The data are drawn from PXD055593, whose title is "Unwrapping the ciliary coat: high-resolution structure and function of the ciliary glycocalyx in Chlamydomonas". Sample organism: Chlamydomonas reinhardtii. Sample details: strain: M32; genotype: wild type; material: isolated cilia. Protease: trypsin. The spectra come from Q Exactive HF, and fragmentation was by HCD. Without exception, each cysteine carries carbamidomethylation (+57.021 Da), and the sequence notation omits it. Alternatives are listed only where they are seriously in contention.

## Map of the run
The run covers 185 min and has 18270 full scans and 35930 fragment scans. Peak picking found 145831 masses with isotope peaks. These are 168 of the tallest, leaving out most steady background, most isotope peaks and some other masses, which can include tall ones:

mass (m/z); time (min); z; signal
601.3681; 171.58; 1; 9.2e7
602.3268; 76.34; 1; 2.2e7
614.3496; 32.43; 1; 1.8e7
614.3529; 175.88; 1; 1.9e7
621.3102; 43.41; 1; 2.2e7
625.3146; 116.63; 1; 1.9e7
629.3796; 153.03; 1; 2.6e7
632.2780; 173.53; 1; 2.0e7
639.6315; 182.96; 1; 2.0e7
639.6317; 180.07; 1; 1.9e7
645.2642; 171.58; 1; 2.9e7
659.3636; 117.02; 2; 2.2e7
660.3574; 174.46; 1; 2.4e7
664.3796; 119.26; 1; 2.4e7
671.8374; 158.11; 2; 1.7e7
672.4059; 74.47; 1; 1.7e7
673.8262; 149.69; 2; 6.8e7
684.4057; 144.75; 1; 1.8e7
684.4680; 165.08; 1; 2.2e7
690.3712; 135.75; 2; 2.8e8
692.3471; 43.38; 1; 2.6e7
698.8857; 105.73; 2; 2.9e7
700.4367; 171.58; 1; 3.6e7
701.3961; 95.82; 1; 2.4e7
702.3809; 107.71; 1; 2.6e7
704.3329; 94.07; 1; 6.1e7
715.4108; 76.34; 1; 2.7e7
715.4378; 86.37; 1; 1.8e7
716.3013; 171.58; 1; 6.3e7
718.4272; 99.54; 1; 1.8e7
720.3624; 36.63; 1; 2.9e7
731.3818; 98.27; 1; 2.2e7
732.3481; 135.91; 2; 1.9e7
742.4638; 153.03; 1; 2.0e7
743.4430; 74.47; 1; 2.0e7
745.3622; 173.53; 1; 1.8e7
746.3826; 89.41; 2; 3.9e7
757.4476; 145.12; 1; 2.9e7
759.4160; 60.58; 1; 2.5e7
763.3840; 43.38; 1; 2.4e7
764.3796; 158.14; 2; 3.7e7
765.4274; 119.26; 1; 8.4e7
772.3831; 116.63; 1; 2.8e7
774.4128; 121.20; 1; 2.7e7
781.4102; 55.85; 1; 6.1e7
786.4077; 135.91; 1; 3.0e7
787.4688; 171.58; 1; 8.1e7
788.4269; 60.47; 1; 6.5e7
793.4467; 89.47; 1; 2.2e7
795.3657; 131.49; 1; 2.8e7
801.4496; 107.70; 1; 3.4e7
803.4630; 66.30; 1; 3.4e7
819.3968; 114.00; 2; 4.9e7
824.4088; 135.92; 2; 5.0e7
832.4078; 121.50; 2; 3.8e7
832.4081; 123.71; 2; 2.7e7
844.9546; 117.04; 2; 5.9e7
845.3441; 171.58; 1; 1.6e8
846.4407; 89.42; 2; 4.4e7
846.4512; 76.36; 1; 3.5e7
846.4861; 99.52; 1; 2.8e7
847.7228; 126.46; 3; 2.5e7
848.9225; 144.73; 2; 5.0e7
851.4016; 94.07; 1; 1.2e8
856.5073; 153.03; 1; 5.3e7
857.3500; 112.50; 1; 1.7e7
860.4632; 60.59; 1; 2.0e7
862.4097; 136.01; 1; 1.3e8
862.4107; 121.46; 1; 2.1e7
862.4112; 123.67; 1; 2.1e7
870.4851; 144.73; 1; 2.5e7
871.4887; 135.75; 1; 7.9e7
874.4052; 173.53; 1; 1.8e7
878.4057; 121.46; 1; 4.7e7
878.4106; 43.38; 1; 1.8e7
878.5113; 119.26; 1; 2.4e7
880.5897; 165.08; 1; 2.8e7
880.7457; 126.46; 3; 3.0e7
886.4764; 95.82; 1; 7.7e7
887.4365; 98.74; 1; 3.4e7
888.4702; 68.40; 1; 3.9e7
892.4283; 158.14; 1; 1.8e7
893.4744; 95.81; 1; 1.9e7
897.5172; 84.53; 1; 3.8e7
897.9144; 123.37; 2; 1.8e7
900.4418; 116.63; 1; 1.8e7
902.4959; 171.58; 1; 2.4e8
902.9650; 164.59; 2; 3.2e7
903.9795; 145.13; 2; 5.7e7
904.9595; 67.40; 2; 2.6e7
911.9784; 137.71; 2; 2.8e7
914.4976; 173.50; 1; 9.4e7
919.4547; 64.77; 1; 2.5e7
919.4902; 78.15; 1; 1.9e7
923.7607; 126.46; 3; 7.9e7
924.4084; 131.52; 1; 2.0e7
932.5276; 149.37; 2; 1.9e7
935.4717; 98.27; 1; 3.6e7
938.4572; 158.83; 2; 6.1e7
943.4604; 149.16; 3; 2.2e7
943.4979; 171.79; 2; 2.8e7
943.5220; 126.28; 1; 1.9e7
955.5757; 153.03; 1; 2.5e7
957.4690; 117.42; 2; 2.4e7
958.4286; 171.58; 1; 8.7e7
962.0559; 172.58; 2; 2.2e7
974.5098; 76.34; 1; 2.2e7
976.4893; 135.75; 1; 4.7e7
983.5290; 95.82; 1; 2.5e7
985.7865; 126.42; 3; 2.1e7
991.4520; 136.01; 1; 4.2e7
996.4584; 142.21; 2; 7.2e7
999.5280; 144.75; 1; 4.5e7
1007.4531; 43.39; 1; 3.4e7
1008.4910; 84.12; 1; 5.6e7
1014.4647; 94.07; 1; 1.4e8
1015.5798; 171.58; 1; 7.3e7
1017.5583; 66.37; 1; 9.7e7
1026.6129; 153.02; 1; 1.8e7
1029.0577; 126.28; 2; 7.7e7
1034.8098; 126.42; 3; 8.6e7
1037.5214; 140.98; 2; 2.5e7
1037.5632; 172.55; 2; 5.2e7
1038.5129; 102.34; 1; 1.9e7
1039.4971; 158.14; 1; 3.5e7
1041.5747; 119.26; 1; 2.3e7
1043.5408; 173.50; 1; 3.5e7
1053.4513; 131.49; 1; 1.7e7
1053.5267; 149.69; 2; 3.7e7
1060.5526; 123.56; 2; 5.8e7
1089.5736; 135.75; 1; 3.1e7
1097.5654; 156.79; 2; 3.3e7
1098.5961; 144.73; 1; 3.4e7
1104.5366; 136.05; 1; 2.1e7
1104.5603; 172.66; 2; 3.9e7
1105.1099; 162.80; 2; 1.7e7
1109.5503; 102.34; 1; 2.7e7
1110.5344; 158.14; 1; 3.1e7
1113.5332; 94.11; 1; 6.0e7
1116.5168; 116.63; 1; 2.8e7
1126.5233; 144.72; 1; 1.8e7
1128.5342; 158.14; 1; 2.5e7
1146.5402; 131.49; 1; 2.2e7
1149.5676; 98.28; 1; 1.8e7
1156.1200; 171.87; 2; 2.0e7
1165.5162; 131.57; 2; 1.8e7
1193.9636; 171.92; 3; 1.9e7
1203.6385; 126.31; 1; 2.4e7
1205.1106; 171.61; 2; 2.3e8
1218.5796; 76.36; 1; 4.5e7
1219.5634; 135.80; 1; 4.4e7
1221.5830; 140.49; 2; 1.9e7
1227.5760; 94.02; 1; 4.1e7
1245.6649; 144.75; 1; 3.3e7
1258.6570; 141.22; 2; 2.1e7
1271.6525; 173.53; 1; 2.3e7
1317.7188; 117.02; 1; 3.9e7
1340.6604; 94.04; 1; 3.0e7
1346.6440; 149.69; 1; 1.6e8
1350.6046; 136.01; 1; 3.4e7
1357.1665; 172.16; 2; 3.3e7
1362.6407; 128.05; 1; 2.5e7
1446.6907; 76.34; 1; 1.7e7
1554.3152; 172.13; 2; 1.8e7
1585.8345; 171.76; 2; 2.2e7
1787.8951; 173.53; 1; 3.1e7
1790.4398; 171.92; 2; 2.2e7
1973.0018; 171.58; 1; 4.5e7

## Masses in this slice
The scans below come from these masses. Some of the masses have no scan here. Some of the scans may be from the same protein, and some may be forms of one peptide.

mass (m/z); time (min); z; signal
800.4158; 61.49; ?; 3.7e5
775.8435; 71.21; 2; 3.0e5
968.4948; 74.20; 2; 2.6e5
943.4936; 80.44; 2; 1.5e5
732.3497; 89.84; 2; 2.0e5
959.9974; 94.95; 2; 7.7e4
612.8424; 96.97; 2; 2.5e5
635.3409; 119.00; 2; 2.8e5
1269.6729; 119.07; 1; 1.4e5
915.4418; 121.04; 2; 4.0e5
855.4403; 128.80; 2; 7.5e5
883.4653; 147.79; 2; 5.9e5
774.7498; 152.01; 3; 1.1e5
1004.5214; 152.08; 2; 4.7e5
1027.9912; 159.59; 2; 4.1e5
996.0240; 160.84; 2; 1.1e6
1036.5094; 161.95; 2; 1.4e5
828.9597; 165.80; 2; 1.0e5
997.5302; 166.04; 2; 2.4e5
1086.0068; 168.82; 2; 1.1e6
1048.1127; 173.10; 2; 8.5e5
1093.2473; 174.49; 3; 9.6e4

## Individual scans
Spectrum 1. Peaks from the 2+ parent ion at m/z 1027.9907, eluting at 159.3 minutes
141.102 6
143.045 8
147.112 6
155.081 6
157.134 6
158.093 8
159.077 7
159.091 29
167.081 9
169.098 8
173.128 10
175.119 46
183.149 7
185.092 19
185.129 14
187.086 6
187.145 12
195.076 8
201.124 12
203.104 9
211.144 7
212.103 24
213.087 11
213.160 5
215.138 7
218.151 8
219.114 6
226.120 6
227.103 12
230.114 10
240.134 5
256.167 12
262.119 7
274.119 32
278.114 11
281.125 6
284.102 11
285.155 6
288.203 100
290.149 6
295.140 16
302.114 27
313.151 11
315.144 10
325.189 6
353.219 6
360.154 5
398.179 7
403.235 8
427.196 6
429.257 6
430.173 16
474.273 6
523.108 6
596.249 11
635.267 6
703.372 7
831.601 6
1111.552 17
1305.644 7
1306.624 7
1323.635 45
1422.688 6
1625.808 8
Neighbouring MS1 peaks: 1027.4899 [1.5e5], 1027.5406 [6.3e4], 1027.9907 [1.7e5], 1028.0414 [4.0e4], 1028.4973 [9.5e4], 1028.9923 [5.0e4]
Interpreted peaks:
y1-NH3 158.093
internal-TG 159.077
W immonium 159.091
internal-TV-CO 173.128
y1 175.119
internal-PD-CO 185.092
internal-TV 201.124
internal-TT 203.104
internal-QT-H2O 212.103
internal-PD 213.087
internal-FA 219.114
internal-QT 230.114
internal-FN 262.119
a2 274.119
b2-H2O 284.102
y2 288.203
b2 302.114
internal-WQ 315.144
internal-PDF 360.154
y3 403.235
b3 430.173
y4 474.273
y7 703.372
y10 1111.552
y12 1323.635
y13 1422.688
Rank 1: DWQTTVPDFNFATGADLR isolated at M+1 (prob. 0.99)
Source protein: Subtilase-like serine protease (VLE, A9ZNH0)

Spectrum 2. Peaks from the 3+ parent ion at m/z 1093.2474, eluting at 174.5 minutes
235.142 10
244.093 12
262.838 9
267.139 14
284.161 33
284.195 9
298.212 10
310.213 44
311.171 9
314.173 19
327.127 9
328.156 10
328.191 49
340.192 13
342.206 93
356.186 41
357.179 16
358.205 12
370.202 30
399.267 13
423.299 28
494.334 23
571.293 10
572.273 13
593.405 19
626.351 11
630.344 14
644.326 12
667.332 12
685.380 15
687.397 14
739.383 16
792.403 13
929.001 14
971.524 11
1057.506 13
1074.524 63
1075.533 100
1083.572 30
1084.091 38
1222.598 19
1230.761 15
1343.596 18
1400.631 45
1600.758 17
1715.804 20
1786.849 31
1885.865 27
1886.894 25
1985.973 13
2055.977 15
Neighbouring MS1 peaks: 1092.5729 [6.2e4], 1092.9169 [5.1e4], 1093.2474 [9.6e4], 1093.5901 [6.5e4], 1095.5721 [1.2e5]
Interpreted peaks:
internal-LLA 298.212
internal-IPV 310.213
b4 357.179
y7²⁺ 370.202
internal-IIPV 423.299
internal-PVLLA 494.334
b7 572.273
internal-PVLLAV 593.405
b8-H2O 667.332
y7 739.383
y15 1343.596
y16 1400.631
y18 1600.758
y19 1715.804
y20 1786.849
y21 1885.865
y23 2055.977
Rank 1: DALGSAGIIPVLLAVVADTVGSGGGGGTMGHLAGER isolated at M+2 (prob. 0.90)
Source protein: Cilia- and flagella-associated protein 69 ARM repeats domain-containing protein (CHLRE_03g168200v5, A0A2K3DWV9)

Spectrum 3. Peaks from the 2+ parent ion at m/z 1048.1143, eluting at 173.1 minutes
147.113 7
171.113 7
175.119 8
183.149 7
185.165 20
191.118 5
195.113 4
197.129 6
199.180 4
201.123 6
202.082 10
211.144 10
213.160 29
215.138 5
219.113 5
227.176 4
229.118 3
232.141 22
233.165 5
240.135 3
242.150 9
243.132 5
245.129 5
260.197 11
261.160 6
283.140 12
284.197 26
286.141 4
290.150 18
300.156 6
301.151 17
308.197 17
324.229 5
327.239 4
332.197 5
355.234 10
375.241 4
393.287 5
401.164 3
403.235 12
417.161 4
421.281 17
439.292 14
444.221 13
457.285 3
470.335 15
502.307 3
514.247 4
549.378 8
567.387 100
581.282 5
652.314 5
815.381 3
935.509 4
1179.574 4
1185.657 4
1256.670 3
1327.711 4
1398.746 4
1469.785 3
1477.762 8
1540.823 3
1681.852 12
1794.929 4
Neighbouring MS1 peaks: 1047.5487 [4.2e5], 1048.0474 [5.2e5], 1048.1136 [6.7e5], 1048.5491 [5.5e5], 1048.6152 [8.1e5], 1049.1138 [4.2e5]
Interpreted peaks:
y1 147.113
a2 185.165
b2 213.160
internal-VAA 242.150
y2 260.197
b3 284.197
internal-DVA 286.141
internal-AAF 290.150
internal-ADL 300.156
internal-PPI 308.197
internal-PIL 324.229
a4 327.239
internal-AFL 332.197
b4 355.234
internal-DVAD 401.164
internal-AAFL 403.235
internal-SDVD 417.161
internal-PPIL 421.281
y4 470.335
b5 502.307
y5 567.387
Rank 1: LVAAFLSDVDVADLVPPILK (prob. 0.90)
Source protein: Subtilase-like serine protease (VLE, A9ZNH0)

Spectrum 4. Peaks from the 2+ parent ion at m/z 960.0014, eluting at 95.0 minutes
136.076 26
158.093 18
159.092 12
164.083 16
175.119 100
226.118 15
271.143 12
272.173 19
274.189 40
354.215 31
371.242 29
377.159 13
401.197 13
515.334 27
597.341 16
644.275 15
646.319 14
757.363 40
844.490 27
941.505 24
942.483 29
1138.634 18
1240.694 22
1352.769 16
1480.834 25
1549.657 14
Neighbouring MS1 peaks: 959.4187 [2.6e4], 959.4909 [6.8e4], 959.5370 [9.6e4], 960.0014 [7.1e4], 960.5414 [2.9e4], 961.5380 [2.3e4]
Interpreted peaks:
y1-NH3 158.093
y1 175.119
y2 274.189
y3-NH3 354.215
y3 371.242
y5 597.341
y11 1138.634
y13 1352.769
y15 1480.834
Rank 1: AGN(deam)GHGALTGVGSLQPEPVR isolated at M+1 (prob. 0.80) or AGNGHGALTGVGSLQPEPVR isolated at M+2 (prob. 0.10)
Deamidation and a 13C precursor both add about 1 Da.
Source protein: Cilia- and flagella-associated protein 69 ARM repeats domain-containing protein (CHLRE_03g168200v5, A0A2K3DWV9)

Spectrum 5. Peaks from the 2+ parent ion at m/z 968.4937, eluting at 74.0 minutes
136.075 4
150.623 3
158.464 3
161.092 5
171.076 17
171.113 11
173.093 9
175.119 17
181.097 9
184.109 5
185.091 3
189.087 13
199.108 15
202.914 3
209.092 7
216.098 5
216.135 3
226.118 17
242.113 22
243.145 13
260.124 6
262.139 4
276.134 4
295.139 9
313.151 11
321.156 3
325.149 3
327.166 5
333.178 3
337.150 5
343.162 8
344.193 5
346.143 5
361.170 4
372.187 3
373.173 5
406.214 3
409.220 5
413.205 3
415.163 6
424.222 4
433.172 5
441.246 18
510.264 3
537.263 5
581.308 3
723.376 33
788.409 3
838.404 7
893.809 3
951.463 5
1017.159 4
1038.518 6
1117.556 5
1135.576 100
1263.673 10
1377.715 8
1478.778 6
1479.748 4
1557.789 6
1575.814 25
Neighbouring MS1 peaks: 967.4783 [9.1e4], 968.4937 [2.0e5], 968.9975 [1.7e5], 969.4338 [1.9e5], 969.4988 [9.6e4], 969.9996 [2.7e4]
Interpreted peaks:
Y immonium 136.075
a2 161.092
b2-H2O 171.076
internal-TP-CO 171.113
internal-AT 173.093
y1 175.119
internal-TP-H2O 181.097
internal-PS 185.091
b2 189.087
internal-TP 199.108
internal-TN 216.098
b3-H2O 242.113
internal-NK 243.145
b3 260.124
internal-PTN-H2O 295.139
internal-PTN 313.151
y2-NH3 321.156
a4 333.178
b4-H2O 343.162
internal-TNK 344.193
b4 361.170
y3 409.220
internal-PSLD 413.205
internal-PTNK 441.246
y4 510.264
y5 581.308
y7 723.376
y15²⁺ 788.409
y8 838.404
y10 1038.518
y11-H2O 1117.556
y11 1135.576
y12 1263.673
y13 1377.715
y14 1478.778
y15-H2O 1557.789
y15 1575.814
Rank 1: TSATPTNKPSLDAAATAYR (prob. 0.99)
Source protein: Subtilase-like serine protease (VLE, A9ZNH0)

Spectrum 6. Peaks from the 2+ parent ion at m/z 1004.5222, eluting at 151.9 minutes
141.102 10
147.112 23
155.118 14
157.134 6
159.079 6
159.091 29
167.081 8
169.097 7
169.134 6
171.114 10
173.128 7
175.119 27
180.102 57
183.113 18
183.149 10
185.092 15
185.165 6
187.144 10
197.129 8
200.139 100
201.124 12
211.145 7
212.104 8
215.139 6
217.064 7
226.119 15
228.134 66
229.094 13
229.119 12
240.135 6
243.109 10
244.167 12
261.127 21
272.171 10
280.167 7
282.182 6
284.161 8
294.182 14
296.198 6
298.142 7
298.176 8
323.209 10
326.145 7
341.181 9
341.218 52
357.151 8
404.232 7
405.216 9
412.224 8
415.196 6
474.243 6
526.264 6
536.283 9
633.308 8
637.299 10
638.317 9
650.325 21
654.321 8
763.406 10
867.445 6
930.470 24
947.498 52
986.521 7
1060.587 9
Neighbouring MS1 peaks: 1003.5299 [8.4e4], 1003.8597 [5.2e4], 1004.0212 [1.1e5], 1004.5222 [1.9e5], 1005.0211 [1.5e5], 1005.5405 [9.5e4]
Interpreted peaks:
y1 147.112
internal-PS-H2O 167.081
internal-SL-CO 173.128
internal-SL-H2O 183.113
internal-LP-CO 183.149
internal-PS 185.092
a2 200.139
internal-SL 201.124
internal-LP 211.145
b2 228.134
internal-NN 229.094
internal-DL 229.119
internal-NQ 243.109
internal-LM(ox) 261.127
internal-LPS-H2O 280.167
y2 294.182
internal-LPS 298.176
b3-H2O 323.209
b3 341.218
internal-NNQ 357.151
y3-H2O 404.232
y3-NH3 405.216
internal-PSLNN 526.264
y4 536.283
y5-NH3 633.308
y5 650.325
internal-PSLNNQ 654.321
y6 763.406
y8-NH3 930.470
y8 947.498
y9 1060.587
Rank 1: NILM(ox)SSGDLLPSLNNQFK isolated at M+1 (prob. 0.99)
Source protein: Subtilase-like serine protease (VLE, A9ZNH0)

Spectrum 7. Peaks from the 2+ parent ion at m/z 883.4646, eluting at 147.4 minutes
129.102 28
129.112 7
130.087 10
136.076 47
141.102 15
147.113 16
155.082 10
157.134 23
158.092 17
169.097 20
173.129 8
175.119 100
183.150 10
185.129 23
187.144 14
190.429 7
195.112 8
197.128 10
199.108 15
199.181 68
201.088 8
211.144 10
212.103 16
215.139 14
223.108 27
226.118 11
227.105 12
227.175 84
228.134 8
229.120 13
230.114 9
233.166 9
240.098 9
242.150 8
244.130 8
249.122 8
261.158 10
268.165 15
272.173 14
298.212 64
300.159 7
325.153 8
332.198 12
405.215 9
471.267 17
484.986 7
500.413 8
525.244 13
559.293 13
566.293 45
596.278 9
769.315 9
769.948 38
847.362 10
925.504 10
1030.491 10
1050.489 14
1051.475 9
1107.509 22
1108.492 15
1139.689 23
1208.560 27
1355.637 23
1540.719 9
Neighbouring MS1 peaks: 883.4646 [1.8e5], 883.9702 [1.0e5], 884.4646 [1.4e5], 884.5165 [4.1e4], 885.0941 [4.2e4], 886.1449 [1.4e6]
Interpreted peaks:
Y immonium 136.076
internal-GP 155.082
internal-IA-CO 157.134
y1-NH3 158.092
y1 175.119
internal-IA 185.129
a2 199.181
internal-PN 212.103
b2 227.175
internal-DL 229.120
internal-LF-CO 233.166
internal-FT 249.122
internal-LF 261.158
b3 298.212
internal-ALF 332.198
y4 566.293
y11-NH3²⁺ 596.278
y9 1050.489
y10 1107.509
y11 1208.560
y12 1355.637
Rank 1: LIALFTGPNSADLYDR (prob. 0.99)
Source protein: Cilia- and flagella-associated protein 69 ARM repeats domain-containing protein (CHLRE_03g168200v5, A0A2K3DWV9)

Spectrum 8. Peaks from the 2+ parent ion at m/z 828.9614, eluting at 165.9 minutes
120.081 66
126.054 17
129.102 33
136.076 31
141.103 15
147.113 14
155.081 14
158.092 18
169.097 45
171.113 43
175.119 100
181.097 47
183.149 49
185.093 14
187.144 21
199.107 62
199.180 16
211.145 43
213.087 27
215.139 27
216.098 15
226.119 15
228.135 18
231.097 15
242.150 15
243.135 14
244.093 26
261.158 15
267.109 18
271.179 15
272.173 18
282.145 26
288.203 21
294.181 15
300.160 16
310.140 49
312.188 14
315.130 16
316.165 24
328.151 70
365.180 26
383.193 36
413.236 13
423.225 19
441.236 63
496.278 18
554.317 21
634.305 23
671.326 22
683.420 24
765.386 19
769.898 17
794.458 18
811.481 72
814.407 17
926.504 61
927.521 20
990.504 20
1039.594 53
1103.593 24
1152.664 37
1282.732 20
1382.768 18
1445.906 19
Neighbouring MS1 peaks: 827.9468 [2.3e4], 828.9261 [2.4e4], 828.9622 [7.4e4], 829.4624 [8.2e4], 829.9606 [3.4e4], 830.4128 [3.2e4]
Interpreted peaks:
y1-NH3 158.092
y1 175.119
a2 183.149
b2 211.145
y2-NH3 271.179
y2 288.203
b3-H2O 294.181
internal-PTE-H2O 310.140
b3 312.188
internal-PTE 328.151
b4-H2O 423.225
b4 441.236
b5 554.317
y7-CH4SO 683.420
y8-CH4SO 811.481
y9-CH4SO 926.504
y9 990.504
y10-CH4SO 1039.594
y10 1103.593
y13-CH4SO 1382.768
Rank 1: LPTELLDQGLM(ox)AALR (prob. 0.99)
Source protein: Uncharacterized protein (CHLRE_11g475600v5, A0A2K3D8B9)

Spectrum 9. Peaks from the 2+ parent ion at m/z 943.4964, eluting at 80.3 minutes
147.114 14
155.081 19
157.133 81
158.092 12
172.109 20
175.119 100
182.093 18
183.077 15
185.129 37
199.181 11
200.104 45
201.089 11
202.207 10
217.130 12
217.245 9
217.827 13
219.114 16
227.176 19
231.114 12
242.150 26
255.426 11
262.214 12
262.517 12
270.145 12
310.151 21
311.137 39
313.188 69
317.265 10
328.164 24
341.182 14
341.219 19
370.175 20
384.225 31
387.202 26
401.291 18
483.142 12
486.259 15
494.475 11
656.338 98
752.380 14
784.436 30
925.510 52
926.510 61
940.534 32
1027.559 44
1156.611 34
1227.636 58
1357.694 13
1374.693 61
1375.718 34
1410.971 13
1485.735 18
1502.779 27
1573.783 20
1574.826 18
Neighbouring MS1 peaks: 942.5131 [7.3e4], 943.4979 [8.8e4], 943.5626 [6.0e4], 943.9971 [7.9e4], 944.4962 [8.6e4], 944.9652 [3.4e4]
Interpreted peaks:
a2 157.133
y1-NH3 158.092
internal-QA-CO 172.109
y1 175.119
internal-AE-H2O 183.077
b2 185.129
internal-QA 200.104
internal-AE 201.089
internal-FA 219.114
internal-IQ 242.150
internal-PTA 270.145
b3 313.188
internal-QAQ 328.164
y3-NH3 370.175
b4 384.225
y3 387.202
y6 656.338
y7 784.436
y9 940.534
y10 1027.559
y11 1156.611
y12 1227.636
y13-NH3 1357.694
y13 1374.693
y14-NH3 1485.735
y14 1502.779
y15 1573.783
Rank 1: AIQAQFAESGVKPTAPDR (prob. 0.99)
Source protein: Cilia- and flagella-associated protein 69 ARM repeats domain-containing protein (CHLRE_03g168200v5, A0A2K3DWV9)

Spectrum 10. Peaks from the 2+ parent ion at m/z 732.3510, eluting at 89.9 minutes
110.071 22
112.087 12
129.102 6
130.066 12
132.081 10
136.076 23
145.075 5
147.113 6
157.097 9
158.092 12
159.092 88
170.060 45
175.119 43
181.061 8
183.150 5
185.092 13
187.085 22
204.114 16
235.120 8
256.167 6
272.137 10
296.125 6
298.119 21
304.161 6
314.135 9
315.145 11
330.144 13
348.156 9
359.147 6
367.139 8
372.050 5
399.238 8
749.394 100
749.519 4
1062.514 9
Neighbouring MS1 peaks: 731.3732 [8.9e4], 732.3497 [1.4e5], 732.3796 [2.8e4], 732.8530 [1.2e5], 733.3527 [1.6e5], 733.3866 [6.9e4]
Interpreted peaks:
R-NH3 immonium 112.087
Y immonium 136.076
internal-SP-CO 157.097
y1-NH3 158.092
W immonium 159.092
y1 175.119
internal-SP 185.092
y2-NH3 272.137
internal-PTD-H2O 296.125
b2-NH3 298.119
internal-PTD 314.135
b2 315.145
internal-PSY-H2O 330.144
internal-PSY 348.156
y6 749.394
y9 1062.514
Rank 1: WQSPTDPSYLNR (prob. 0.75)
Source protein: Subtilase-like serine protease (VLE, A9ZNH0), if the peptide is right

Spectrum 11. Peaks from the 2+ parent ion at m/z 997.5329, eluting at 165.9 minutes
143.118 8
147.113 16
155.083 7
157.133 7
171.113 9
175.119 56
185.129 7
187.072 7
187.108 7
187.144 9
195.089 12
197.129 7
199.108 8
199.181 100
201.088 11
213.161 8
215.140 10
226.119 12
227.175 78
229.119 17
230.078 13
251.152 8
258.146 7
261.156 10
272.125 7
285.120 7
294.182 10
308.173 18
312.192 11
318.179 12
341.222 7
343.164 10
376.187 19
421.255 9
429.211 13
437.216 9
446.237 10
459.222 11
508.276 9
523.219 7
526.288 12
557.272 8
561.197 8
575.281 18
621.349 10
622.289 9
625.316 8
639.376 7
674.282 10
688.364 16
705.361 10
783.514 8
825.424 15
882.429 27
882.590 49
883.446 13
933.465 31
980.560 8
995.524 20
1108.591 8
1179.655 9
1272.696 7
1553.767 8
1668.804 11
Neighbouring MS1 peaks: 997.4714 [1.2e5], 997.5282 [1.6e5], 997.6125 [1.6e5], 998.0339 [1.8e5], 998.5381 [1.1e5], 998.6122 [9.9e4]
Interpreted peaks:
internal-LG-CO 143.118
y1 147.113
internal-AL-CO 157.133
internal-LG 171.113
internal-AL 185.129
internal-GH 195.089
a2 199.181
internal-EA 201.088
internal-LV 213.161
b2 227.175
internal-DGG 230.078
internal-HL 251.152
y2 261.156
internal-VDG 272.125
internal-LGH 308.173
y3 318.179
internal-LLGH 421.255
y4-NH3 429.211
internal-GHLE 437.216
y4 446.237
y5-H2O 557.272
y5 575.281
y6 688.364
y7 825.424
y9 995.524
y11 1179.655
y15 1553.767
y16 1668.804
Rank 1: LLVDGGMEALLGHLEQGNK (prob. 0.99)
Source protein: Cilia- and flagella-associated protein 69 ARM repeats domain-containing protein (CHLRE_03g168200v5, A0A2K3DWV9)

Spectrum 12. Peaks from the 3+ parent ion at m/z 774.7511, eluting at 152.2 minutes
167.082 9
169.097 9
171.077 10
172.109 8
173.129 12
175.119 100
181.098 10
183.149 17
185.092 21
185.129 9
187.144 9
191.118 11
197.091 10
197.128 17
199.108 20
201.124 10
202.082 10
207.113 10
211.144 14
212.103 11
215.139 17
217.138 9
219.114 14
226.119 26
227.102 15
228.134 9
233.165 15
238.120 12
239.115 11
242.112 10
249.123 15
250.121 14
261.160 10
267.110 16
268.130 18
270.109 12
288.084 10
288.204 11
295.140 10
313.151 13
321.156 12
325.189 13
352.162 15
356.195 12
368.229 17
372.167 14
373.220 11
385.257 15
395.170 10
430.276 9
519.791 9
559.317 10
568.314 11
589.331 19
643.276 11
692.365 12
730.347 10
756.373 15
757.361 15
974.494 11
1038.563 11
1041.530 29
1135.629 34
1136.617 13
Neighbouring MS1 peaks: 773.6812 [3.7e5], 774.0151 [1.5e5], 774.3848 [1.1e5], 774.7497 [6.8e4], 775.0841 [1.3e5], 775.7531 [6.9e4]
Interpreted peaks:
y1 175.119
internal-GGP 212.103
internal-PGA 226.119
internal-SPG 242.112
y2 288.204
internal-GPGT 313.151
y4 430.276
y10²⁺ 519.791
y5 559.317
y11²⁺ 568.314
y10 1038.563
y11 1135.629
Rank 1: AGGPGTLLAFAGSSPGATHLEAALR (prob. 0.90)
Source protein: Cilia- and flagella-associated protein 69 ARM repeats domain-containing protein (CHLRE_03g168200v5, A0A2K3DWV9)

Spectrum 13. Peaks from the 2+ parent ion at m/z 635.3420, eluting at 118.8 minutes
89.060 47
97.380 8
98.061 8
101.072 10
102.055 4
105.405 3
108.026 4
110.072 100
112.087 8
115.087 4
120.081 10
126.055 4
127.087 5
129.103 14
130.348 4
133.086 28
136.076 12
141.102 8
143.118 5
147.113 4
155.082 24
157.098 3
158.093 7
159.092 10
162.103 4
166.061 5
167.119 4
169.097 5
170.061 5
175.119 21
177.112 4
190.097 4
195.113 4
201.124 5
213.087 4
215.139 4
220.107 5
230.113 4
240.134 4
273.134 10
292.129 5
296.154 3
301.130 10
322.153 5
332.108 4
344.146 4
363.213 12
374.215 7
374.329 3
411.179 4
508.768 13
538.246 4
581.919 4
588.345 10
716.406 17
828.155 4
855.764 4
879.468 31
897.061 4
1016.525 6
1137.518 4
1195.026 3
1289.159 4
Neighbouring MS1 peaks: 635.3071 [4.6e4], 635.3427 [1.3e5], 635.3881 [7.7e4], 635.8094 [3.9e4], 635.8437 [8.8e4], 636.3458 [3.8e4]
Interpreted peaks:
Q immonium 101.072
H immonium 110.072
R-NH3 immonium 112.087
a2 127.087
internal-GV-CO 129.103
Y immonium 136.076
b2 155.082
internal-GV 157.098
y1-NH3 158.093
y1 175.119
internal-TL 215.139
internal-QT 230.113
internal-HY-CO 273.134
internal-YQ 292.129
internal-HY 301.130
y4 374.215
y9²⁺ 508.768
y6 588.345
y7 716.406
y8 879.468
y9 1016.525
Rank 1: PGVHYQTLAGAR (prob. 0.99)
Source protein: Subtilase-like serine protease (VLE, A9ZNH0)

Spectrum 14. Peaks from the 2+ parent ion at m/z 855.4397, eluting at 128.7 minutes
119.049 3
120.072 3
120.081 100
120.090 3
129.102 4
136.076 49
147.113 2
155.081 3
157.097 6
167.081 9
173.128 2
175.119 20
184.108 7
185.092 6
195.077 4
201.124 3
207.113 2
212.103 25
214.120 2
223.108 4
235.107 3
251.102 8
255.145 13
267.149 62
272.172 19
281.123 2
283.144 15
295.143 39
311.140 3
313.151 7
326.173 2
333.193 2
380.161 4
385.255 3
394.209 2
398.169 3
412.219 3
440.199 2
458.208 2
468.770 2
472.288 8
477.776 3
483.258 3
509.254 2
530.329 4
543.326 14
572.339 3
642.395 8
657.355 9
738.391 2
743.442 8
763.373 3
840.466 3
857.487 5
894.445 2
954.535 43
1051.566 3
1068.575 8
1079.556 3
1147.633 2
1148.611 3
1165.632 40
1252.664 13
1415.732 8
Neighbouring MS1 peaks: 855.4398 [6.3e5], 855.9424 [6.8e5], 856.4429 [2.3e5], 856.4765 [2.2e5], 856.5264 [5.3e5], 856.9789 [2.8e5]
Interpreted peaks:
F immonium 120.081
Y immonium 136.076
internal-SP-CO 157.097
internal-SP-H2O 167.081
internal-TV-CO 173.128
y1 175.119
internal-PN-CO 184.108
internal-SP 185.092
internal-TV 201.124
internal-PN 212.103
internal-YS-CO 223.108
internal-YS 251.102
y2-NH3 255.145
a2 267.149
y2 272.172
internal-FY-CO 283.144
b2 295.143
internal-FY 311.140
internal-PNT 313.151
internal-FYS-H2O 380.161
y3 385.255
internal-FYS 398.169
internal-PNTV 412.219
b3-H2O 440.199
b3 458.208
y9-H2O²⁺ 468.770
y4 472.288
y9²⁺ 477.776
internal-PNTVA 483.258
y5 543.326
y6 642.395
y7 743.442
y8-NH3 840.466
y8 857.487
y9 954.535
y10-NH3 1051.566
y10 1068.575
y11-H2O 1147.633
y11-NH3 1148.611
y11 1165.632
y12 1252.664
y13 1415.732
Rank 1: FFYSPNPNTVASLPR (prob. 0.99)
Source protein: Subtilase-like serine protease (VLE, A9ZNH0)

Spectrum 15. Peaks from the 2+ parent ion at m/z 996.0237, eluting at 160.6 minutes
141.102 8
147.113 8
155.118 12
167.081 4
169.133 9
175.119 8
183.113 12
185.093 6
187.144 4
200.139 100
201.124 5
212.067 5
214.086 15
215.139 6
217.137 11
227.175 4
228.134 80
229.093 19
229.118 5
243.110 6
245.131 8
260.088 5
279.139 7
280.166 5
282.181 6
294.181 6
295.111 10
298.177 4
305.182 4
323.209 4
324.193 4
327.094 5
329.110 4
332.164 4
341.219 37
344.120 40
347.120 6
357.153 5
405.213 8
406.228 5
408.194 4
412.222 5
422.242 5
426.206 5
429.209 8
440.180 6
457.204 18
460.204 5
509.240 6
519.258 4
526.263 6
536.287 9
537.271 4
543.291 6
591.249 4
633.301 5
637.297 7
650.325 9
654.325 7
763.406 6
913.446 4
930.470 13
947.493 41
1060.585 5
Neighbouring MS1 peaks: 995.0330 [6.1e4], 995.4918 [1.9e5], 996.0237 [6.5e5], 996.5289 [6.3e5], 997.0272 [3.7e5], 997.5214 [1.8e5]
Interpreted peaks:
y1 147.113
internal-PS-H2O 167.081
internal-SL-H2O 183.113
internal-PS 185.093
a2 200.139
internal-SL 201.124
internal-LM-CO 217.137
internal-IL 227.175
b2 228.134
internal-NN 229.093
internal-DL 229.118
internal-NQ 243.110
internal-LM 245.131
internal-SGD 260.088
internal-LPS-H2O 280.166
y2 294.181
internal-LPS 298.177
b3-H2O 323.209
b3-NH3 324.193
internal-LMS 332.164
b3 341.219
internal-SSGD 347.120
internal-NNQ 357.153
y3-NH3 405.213
internal-PSLN 412.222
y3 422.242
internal-SLNN 429.209
y4-NH3 519.258
internal-PSLNN 526.263
y4 536.287
y5-NH3 633.301
y5 650.325
internal-PSLNNQ 654.325
y6 763.406
b9-H2O 913.446
y8-NH3 930.470
y8 947.493
y9 1060.585
Rank 1: NILMSSGDLLPSLNNQFK (prob. 0.99)
Source protein: Subtilase-like serine protease (VLE, A9ZNH0)

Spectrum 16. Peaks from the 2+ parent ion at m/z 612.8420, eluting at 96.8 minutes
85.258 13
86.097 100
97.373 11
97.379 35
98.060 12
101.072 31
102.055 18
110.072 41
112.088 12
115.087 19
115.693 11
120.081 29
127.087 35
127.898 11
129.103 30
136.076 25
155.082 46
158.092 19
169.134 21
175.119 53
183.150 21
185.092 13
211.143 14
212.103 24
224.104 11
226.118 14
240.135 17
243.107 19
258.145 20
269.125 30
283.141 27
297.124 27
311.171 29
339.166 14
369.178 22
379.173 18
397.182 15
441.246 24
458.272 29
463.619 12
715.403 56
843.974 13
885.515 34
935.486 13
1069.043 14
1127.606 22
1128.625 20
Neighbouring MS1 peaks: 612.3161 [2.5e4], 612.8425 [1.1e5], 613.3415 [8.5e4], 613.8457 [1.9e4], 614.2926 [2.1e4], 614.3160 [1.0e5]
Interpreted peaks:
L/I immonium 86.097
R-NH3 immonium 112.088
a2 127.087
b2 155.082
y1-NH3 158.092
y1 175.119
internal-IP-CO 183.150
internal-IP 211.143
b3 212.103
internal-IGS-H2O 240.135
internal-GGGA 243.107
internal-IGS 258.145
b4 269.125
b6-H2O 379.173
b6 397.182
y4-NH3 441.246
y4 458.272
y7 715.403
y9 885.515
Rank 1: PGGGAGIGSIPVSR (prob. 0.99)
Source protein: Cilia- and flagella-associated protein 69 ARM repeats domain-containing protein (CHLRE_03g168200v5, A0A2K3DWV9)

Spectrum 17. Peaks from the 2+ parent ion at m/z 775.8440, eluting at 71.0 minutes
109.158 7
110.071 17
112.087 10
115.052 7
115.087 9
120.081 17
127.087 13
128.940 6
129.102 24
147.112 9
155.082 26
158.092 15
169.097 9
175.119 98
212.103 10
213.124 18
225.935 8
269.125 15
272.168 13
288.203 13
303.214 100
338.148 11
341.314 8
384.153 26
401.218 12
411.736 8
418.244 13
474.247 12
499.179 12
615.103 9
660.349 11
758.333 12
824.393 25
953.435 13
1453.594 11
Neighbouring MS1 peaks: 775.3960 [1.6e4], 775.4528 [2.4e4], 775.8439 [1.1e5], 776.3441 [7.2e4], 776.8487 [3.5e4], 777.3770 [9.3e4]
Interpreted peaks:
R-NH3 immonium 112.087
internal-GG 115.052
F immonium 120.081
a2 127.087
b2 155.082
y1-NH3 158.092
y1 175.119
b3 212.103
b4 269.125
y2 303.214
b5 384.153
y3-NH3 401.218
y3 418.244
b6 499.179
y7 824.393
y8 953.435
Rank 1: PGGGDDVESFGDDKR (prob. 0.99)
Source protein: Subtilase-like serine protease (VLE, A9ZNH0)

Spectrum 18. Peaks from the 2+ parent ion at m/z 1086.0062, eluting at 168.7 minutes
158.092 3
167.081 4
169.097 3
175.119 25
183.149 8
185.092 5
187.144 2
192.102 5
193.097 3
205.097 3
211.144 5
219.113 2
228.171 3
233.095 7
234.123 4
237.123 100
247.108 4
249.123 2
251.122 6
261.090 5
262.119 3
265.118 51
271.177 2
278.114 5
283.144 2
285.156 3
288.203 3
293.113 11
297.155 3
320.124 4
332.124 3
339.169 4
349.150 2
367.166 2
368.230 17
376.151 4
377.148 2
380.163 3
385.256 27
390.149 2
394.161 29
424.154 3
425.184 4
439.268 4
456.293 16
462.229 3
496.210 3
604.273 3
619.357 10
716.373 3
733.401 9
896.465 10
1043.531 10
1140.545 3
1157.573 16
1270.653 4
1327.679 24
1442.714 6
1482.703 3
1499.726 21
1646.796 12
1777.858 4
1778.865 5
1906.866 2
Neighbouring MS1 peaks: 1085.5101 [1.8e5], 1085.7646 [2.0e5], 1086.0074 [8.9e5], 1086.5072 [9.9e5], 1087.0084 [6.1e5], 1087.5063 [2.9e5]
Interpreted peaks:
y1-NH3 158.092
internal-AP 169.097
y1 175.119
internal-PI-CO 183.149
internal-FG 205.097
internal-PI 211.144
internal-EM-CO 233.095
internal-NF-CO 234.123
a2 237.123
b2-H2O 247.108
internal-EM 261.090
internal-NF 262.119
b2 265.118
y2-NH3 271.177
internal-YN 278.114
internal-GLN 285.156
y2 288.203
internal-YE 293.113
internal-FGD 320.124
internal-NYA 349.150
y3-NH3 368.230
b3-H2O 376.151
internal-FGDG 377.148
y3 385.256
b3 394.161
internal-YEM 424.154
internal-NFY 425.184
y4-NH3 439.268
y4 456.293
y5 619.357
y6-NH3 716.373
y6 733.401
y7 896.465
y8 1043.531
y9-NH3 1140.545
y9 1157.573
y10 1270.653
y11 1327.679
y12 1442.714
y13-NH3 1482.703
y13 1499.726
y14 1646.796
y16 1906.866
Rank 1: TYEMFGDGLNFYNYAPIR (prob. 0.99)
Source protein: Subtilase-like serine protease (VLE, A9ZNH0)

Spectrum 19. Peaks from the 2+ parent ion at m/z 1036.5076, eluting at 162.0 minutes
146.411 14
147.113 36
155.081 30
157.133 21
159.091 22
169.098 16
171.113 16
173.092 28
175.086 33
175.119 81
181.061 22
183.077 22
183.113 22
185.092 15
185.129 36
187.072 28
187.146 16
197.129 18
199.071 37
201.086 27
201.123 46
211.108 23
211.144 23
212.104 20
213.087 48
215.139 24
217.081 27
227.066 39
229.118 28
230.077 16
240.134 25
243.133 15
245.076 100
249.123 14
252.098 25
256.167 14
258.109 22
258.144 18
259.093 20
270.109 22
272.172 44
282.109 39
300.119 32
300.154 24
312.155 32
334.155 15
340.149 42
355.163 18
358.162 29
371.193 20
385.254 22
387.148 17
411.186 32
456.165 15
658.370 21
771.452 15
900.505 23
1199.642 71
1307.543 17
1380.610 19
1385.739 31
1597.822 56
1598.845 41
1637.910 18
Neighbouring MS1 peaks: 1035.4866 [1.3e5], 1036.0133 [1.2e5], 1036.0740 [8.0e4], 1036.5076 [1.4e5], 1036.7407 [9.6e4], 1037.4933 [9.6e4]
Interpreted peaks:
a2 173.092
y1 175.119
b2-H2O 183.077
b2 201.086
internal-PDS-H2O 282.109
internal-PDS 300.119
internal-GLE 300.154
y3 385.254
y5 658.370
y6 771.452
y10 1199.642
y12 1385.739
y14 1597.822
Rank 1: EADGTPDSVGLEELICPLR isolated at M+1 (prob. 0.98)
Source protein: Uncharacterized protein (CHLRE_11g475600v5, A0A2K3D8B9)

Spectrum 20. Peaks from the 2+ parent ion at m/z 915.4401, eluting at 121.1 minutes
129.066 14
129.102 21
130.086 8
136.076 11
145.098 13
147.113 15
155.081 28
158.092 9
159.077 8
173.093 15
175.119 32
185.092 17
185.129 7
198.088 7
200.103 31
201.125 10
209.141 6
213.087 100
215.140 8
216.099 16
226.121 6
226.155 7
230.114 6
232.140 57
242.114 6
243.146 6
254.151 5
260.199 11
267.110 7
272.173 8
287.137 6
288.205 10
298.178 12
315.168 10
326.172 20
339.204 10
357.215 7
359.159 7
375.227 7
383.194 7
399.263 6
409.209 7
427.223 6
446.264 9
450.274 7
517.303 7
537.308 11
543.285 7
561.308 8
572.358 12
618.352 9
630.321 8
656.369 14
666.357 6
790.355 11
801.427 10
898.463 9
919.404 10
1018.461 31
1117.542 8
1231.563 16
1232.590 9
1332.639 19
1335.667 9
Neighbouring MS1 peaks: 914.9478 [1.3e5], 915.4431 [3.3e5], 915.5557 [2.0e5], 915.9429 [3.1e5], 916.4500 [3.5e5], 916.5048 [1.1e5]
Interpreted peaks:
b2 129.066
y1-H2O 129.102
y1-NH3 130.086
y1 147.113
b3 200.103
y4 450.274
y5 537.308
y6 666.357
Rank 1: AGAASGTDVNTAFESFGVK isolated at M+1 (prob. 0.60) or AGAASGTDVN(deam)TAFESFGVK (prob. 0.25)
Deamidation and a 13C precursor both add about 1 Da.
Source protein: Uncharacterized protein (CHLRE_01g034500v5, A0A2K3E742)

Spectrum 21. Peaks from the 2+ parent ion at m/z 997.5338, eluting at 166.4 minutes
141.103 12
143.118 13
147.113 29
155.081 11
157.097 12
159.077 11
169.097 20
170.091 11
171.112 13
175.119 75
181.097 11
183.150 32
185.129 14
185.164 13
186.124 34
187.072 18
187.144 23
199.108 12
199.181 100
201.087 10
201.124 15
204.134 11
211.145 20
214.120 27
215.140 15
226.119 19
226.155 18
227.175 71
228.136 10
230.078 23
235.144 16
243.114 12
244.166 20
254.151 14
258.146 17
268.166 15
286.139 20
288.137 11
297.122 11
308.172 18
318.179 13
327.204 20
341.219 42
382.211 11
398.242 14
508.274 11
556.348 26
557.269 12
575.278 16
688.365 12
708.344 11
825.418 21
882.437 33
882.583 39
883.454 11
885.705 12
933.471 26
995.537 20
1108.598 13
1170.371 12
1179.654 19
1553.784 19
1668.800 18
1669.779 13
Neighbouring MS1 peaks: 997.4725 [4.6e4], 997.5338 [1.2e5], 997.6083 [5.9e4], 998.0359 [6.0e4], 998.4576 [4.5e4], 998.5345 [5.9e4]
The same precursor as scan 11. The peaks in common include scan 11's y3, y5, y6, y7, y9, y11, y15 and y16.
Interpreted peaks:
y1 147.113
a2 199.181
b2 227.175
internal-DGG 230.078
internal-LGH 308.172
y3 318.179
y5-H2O 557.269
y5 575.278
y6 688.365
y7 825.418
y8 882.437
y9 995.537
y10 1108.598
y11 1179.654
y15 1553.784
y16 1668.800
Rank 1: LLVDGGMEALLGHLEQGNK (prob. 0.98)
Source protein: Cilia- and flagella-associated protein 69 ARM repeats domain-containing protein (CHLRE_03g168200v5, A0A2K3DWV9)

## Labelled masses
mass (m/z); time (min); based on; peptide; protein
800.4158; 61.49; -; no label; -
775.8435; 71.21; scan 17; PGGGDDVESFGDDKR; VLE
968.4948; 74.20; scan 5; TSATPTNKPSLDAAATAYR; VLE
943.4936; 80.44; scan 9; AIQAQFAESGVKPTAPDR; Cilia- and flagella-associated protein 69 ARM repeats domain-containing protein (A0A2K3DWV9)
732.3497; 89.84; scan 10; WQSPTDPSYLNR (uncertain); VLE, if the peptide is right
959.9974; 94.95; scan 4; AGN(deam)GHGALTGVGSLQPEPVR isolated at M+1 (uncertain); Cilia- and flagella-associated protein 69 ARM repeats domain-containing protein (A0A2K3DWV9)
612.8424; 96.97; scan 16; PGGGAGIGSIPVSR; Cilia- and flagella-associated protein 69 ARM repeats domain-containing protein (A0A2K3DWV9)
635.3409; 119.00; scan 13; PGVHYQTLAGAR; VLE
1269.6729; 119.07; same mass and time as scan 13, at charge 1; PGVHYQTLAGAR; VLE
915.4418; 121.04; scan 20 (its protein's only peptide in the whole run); AGAASGTDVNTAFESFGVK isolated at M+1 (uncertain); Uncharacterized protein (A0A2K3E742) (rests on one peptide)
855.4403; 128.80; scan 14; FFYSPNPNTVASLPR; VLE
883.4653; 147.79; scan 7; LIALFTGPNSADLYDR; Cilia- and flagella-associated protein 69 ARM repeats domain-containing protein (A0A2K3DWV9)
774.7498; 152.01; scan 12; AGGPGTLLAFAGSSPGATHLEAALR; Cilia- and flagella-associated protein 69 ARM repeats domain-containing protein (A0A2K3DWV9)
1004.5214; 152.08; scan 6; NILM(ox)SSGDLLPSLNNQFK isolated at M+1; VLE
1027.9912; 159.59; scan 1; DWQTTVPDFNFATGADLR isolated at M+1; VLE
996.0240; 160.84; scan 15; NILMSSGDLLPSLNNQFK; VLE
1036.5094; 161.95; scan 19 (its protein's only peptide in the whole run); EADGTPDSVGLEELICPLR isolated at M+1; Uncharacterized protein (A0A2K3D8B9) (rests on one peptide)
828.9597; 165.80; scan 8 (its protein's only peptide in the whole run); LPTELLDQGLM(ox)AALR; Uncharacterized protein (A0A2K3D8B9) (rests on one peptide)
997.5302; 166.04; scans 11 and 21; LLVDGGMEALLGHLEQGNK; Cilia- and flagella-associated protein 69 ARM repeats domain-containing protein (A0A2K3DWV9)
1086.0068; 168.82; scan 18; TYEMFGDGLNFYNYAPIR; VLE
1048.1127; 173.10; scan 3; LVAAFLSDVDVADLVPPILK; VLE
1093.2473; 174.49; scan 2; DALGSAGIIPVLLAVVADTVGSGGGGGTMGHLAGER isolated at M+2; Cilia- and flagella-associated protein 69 ARM repeats domain-containing protein (A0A2K3DWV9)

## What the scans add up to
- Scans 1, 3, 5, 6, 13, 14, 15, 17 and 18: 8 peptides of Subtilase-like serine protease (VLE, A9ZNH0). These scans cover residues 12-26, 85-104, 366-384, 517-534, 773-790, 914-928 and 1016-1045 of its 1117 residues. Scan 10 may belong here too.
- Scans 2, 4, 7, 9, 11, 12, 16 and 21: 7 peptides of Cilia- and flagella-associated protein 69 ARM repeats domain-containing protein (CHLRE_03g168200v5, A0A2K3DWV9). These scans cover residues 19-34, 364-377, 659-683, 697-752, 822-840 and 990-1007 of its 1102 residues.
- Scans 8 and 19: 2 peptides of Uncharacterized protein (CHLRE_11g475600v5, A0A2K3D8B9). These scans cover residues 199-213 and 2114-2132 of its 3707 residues.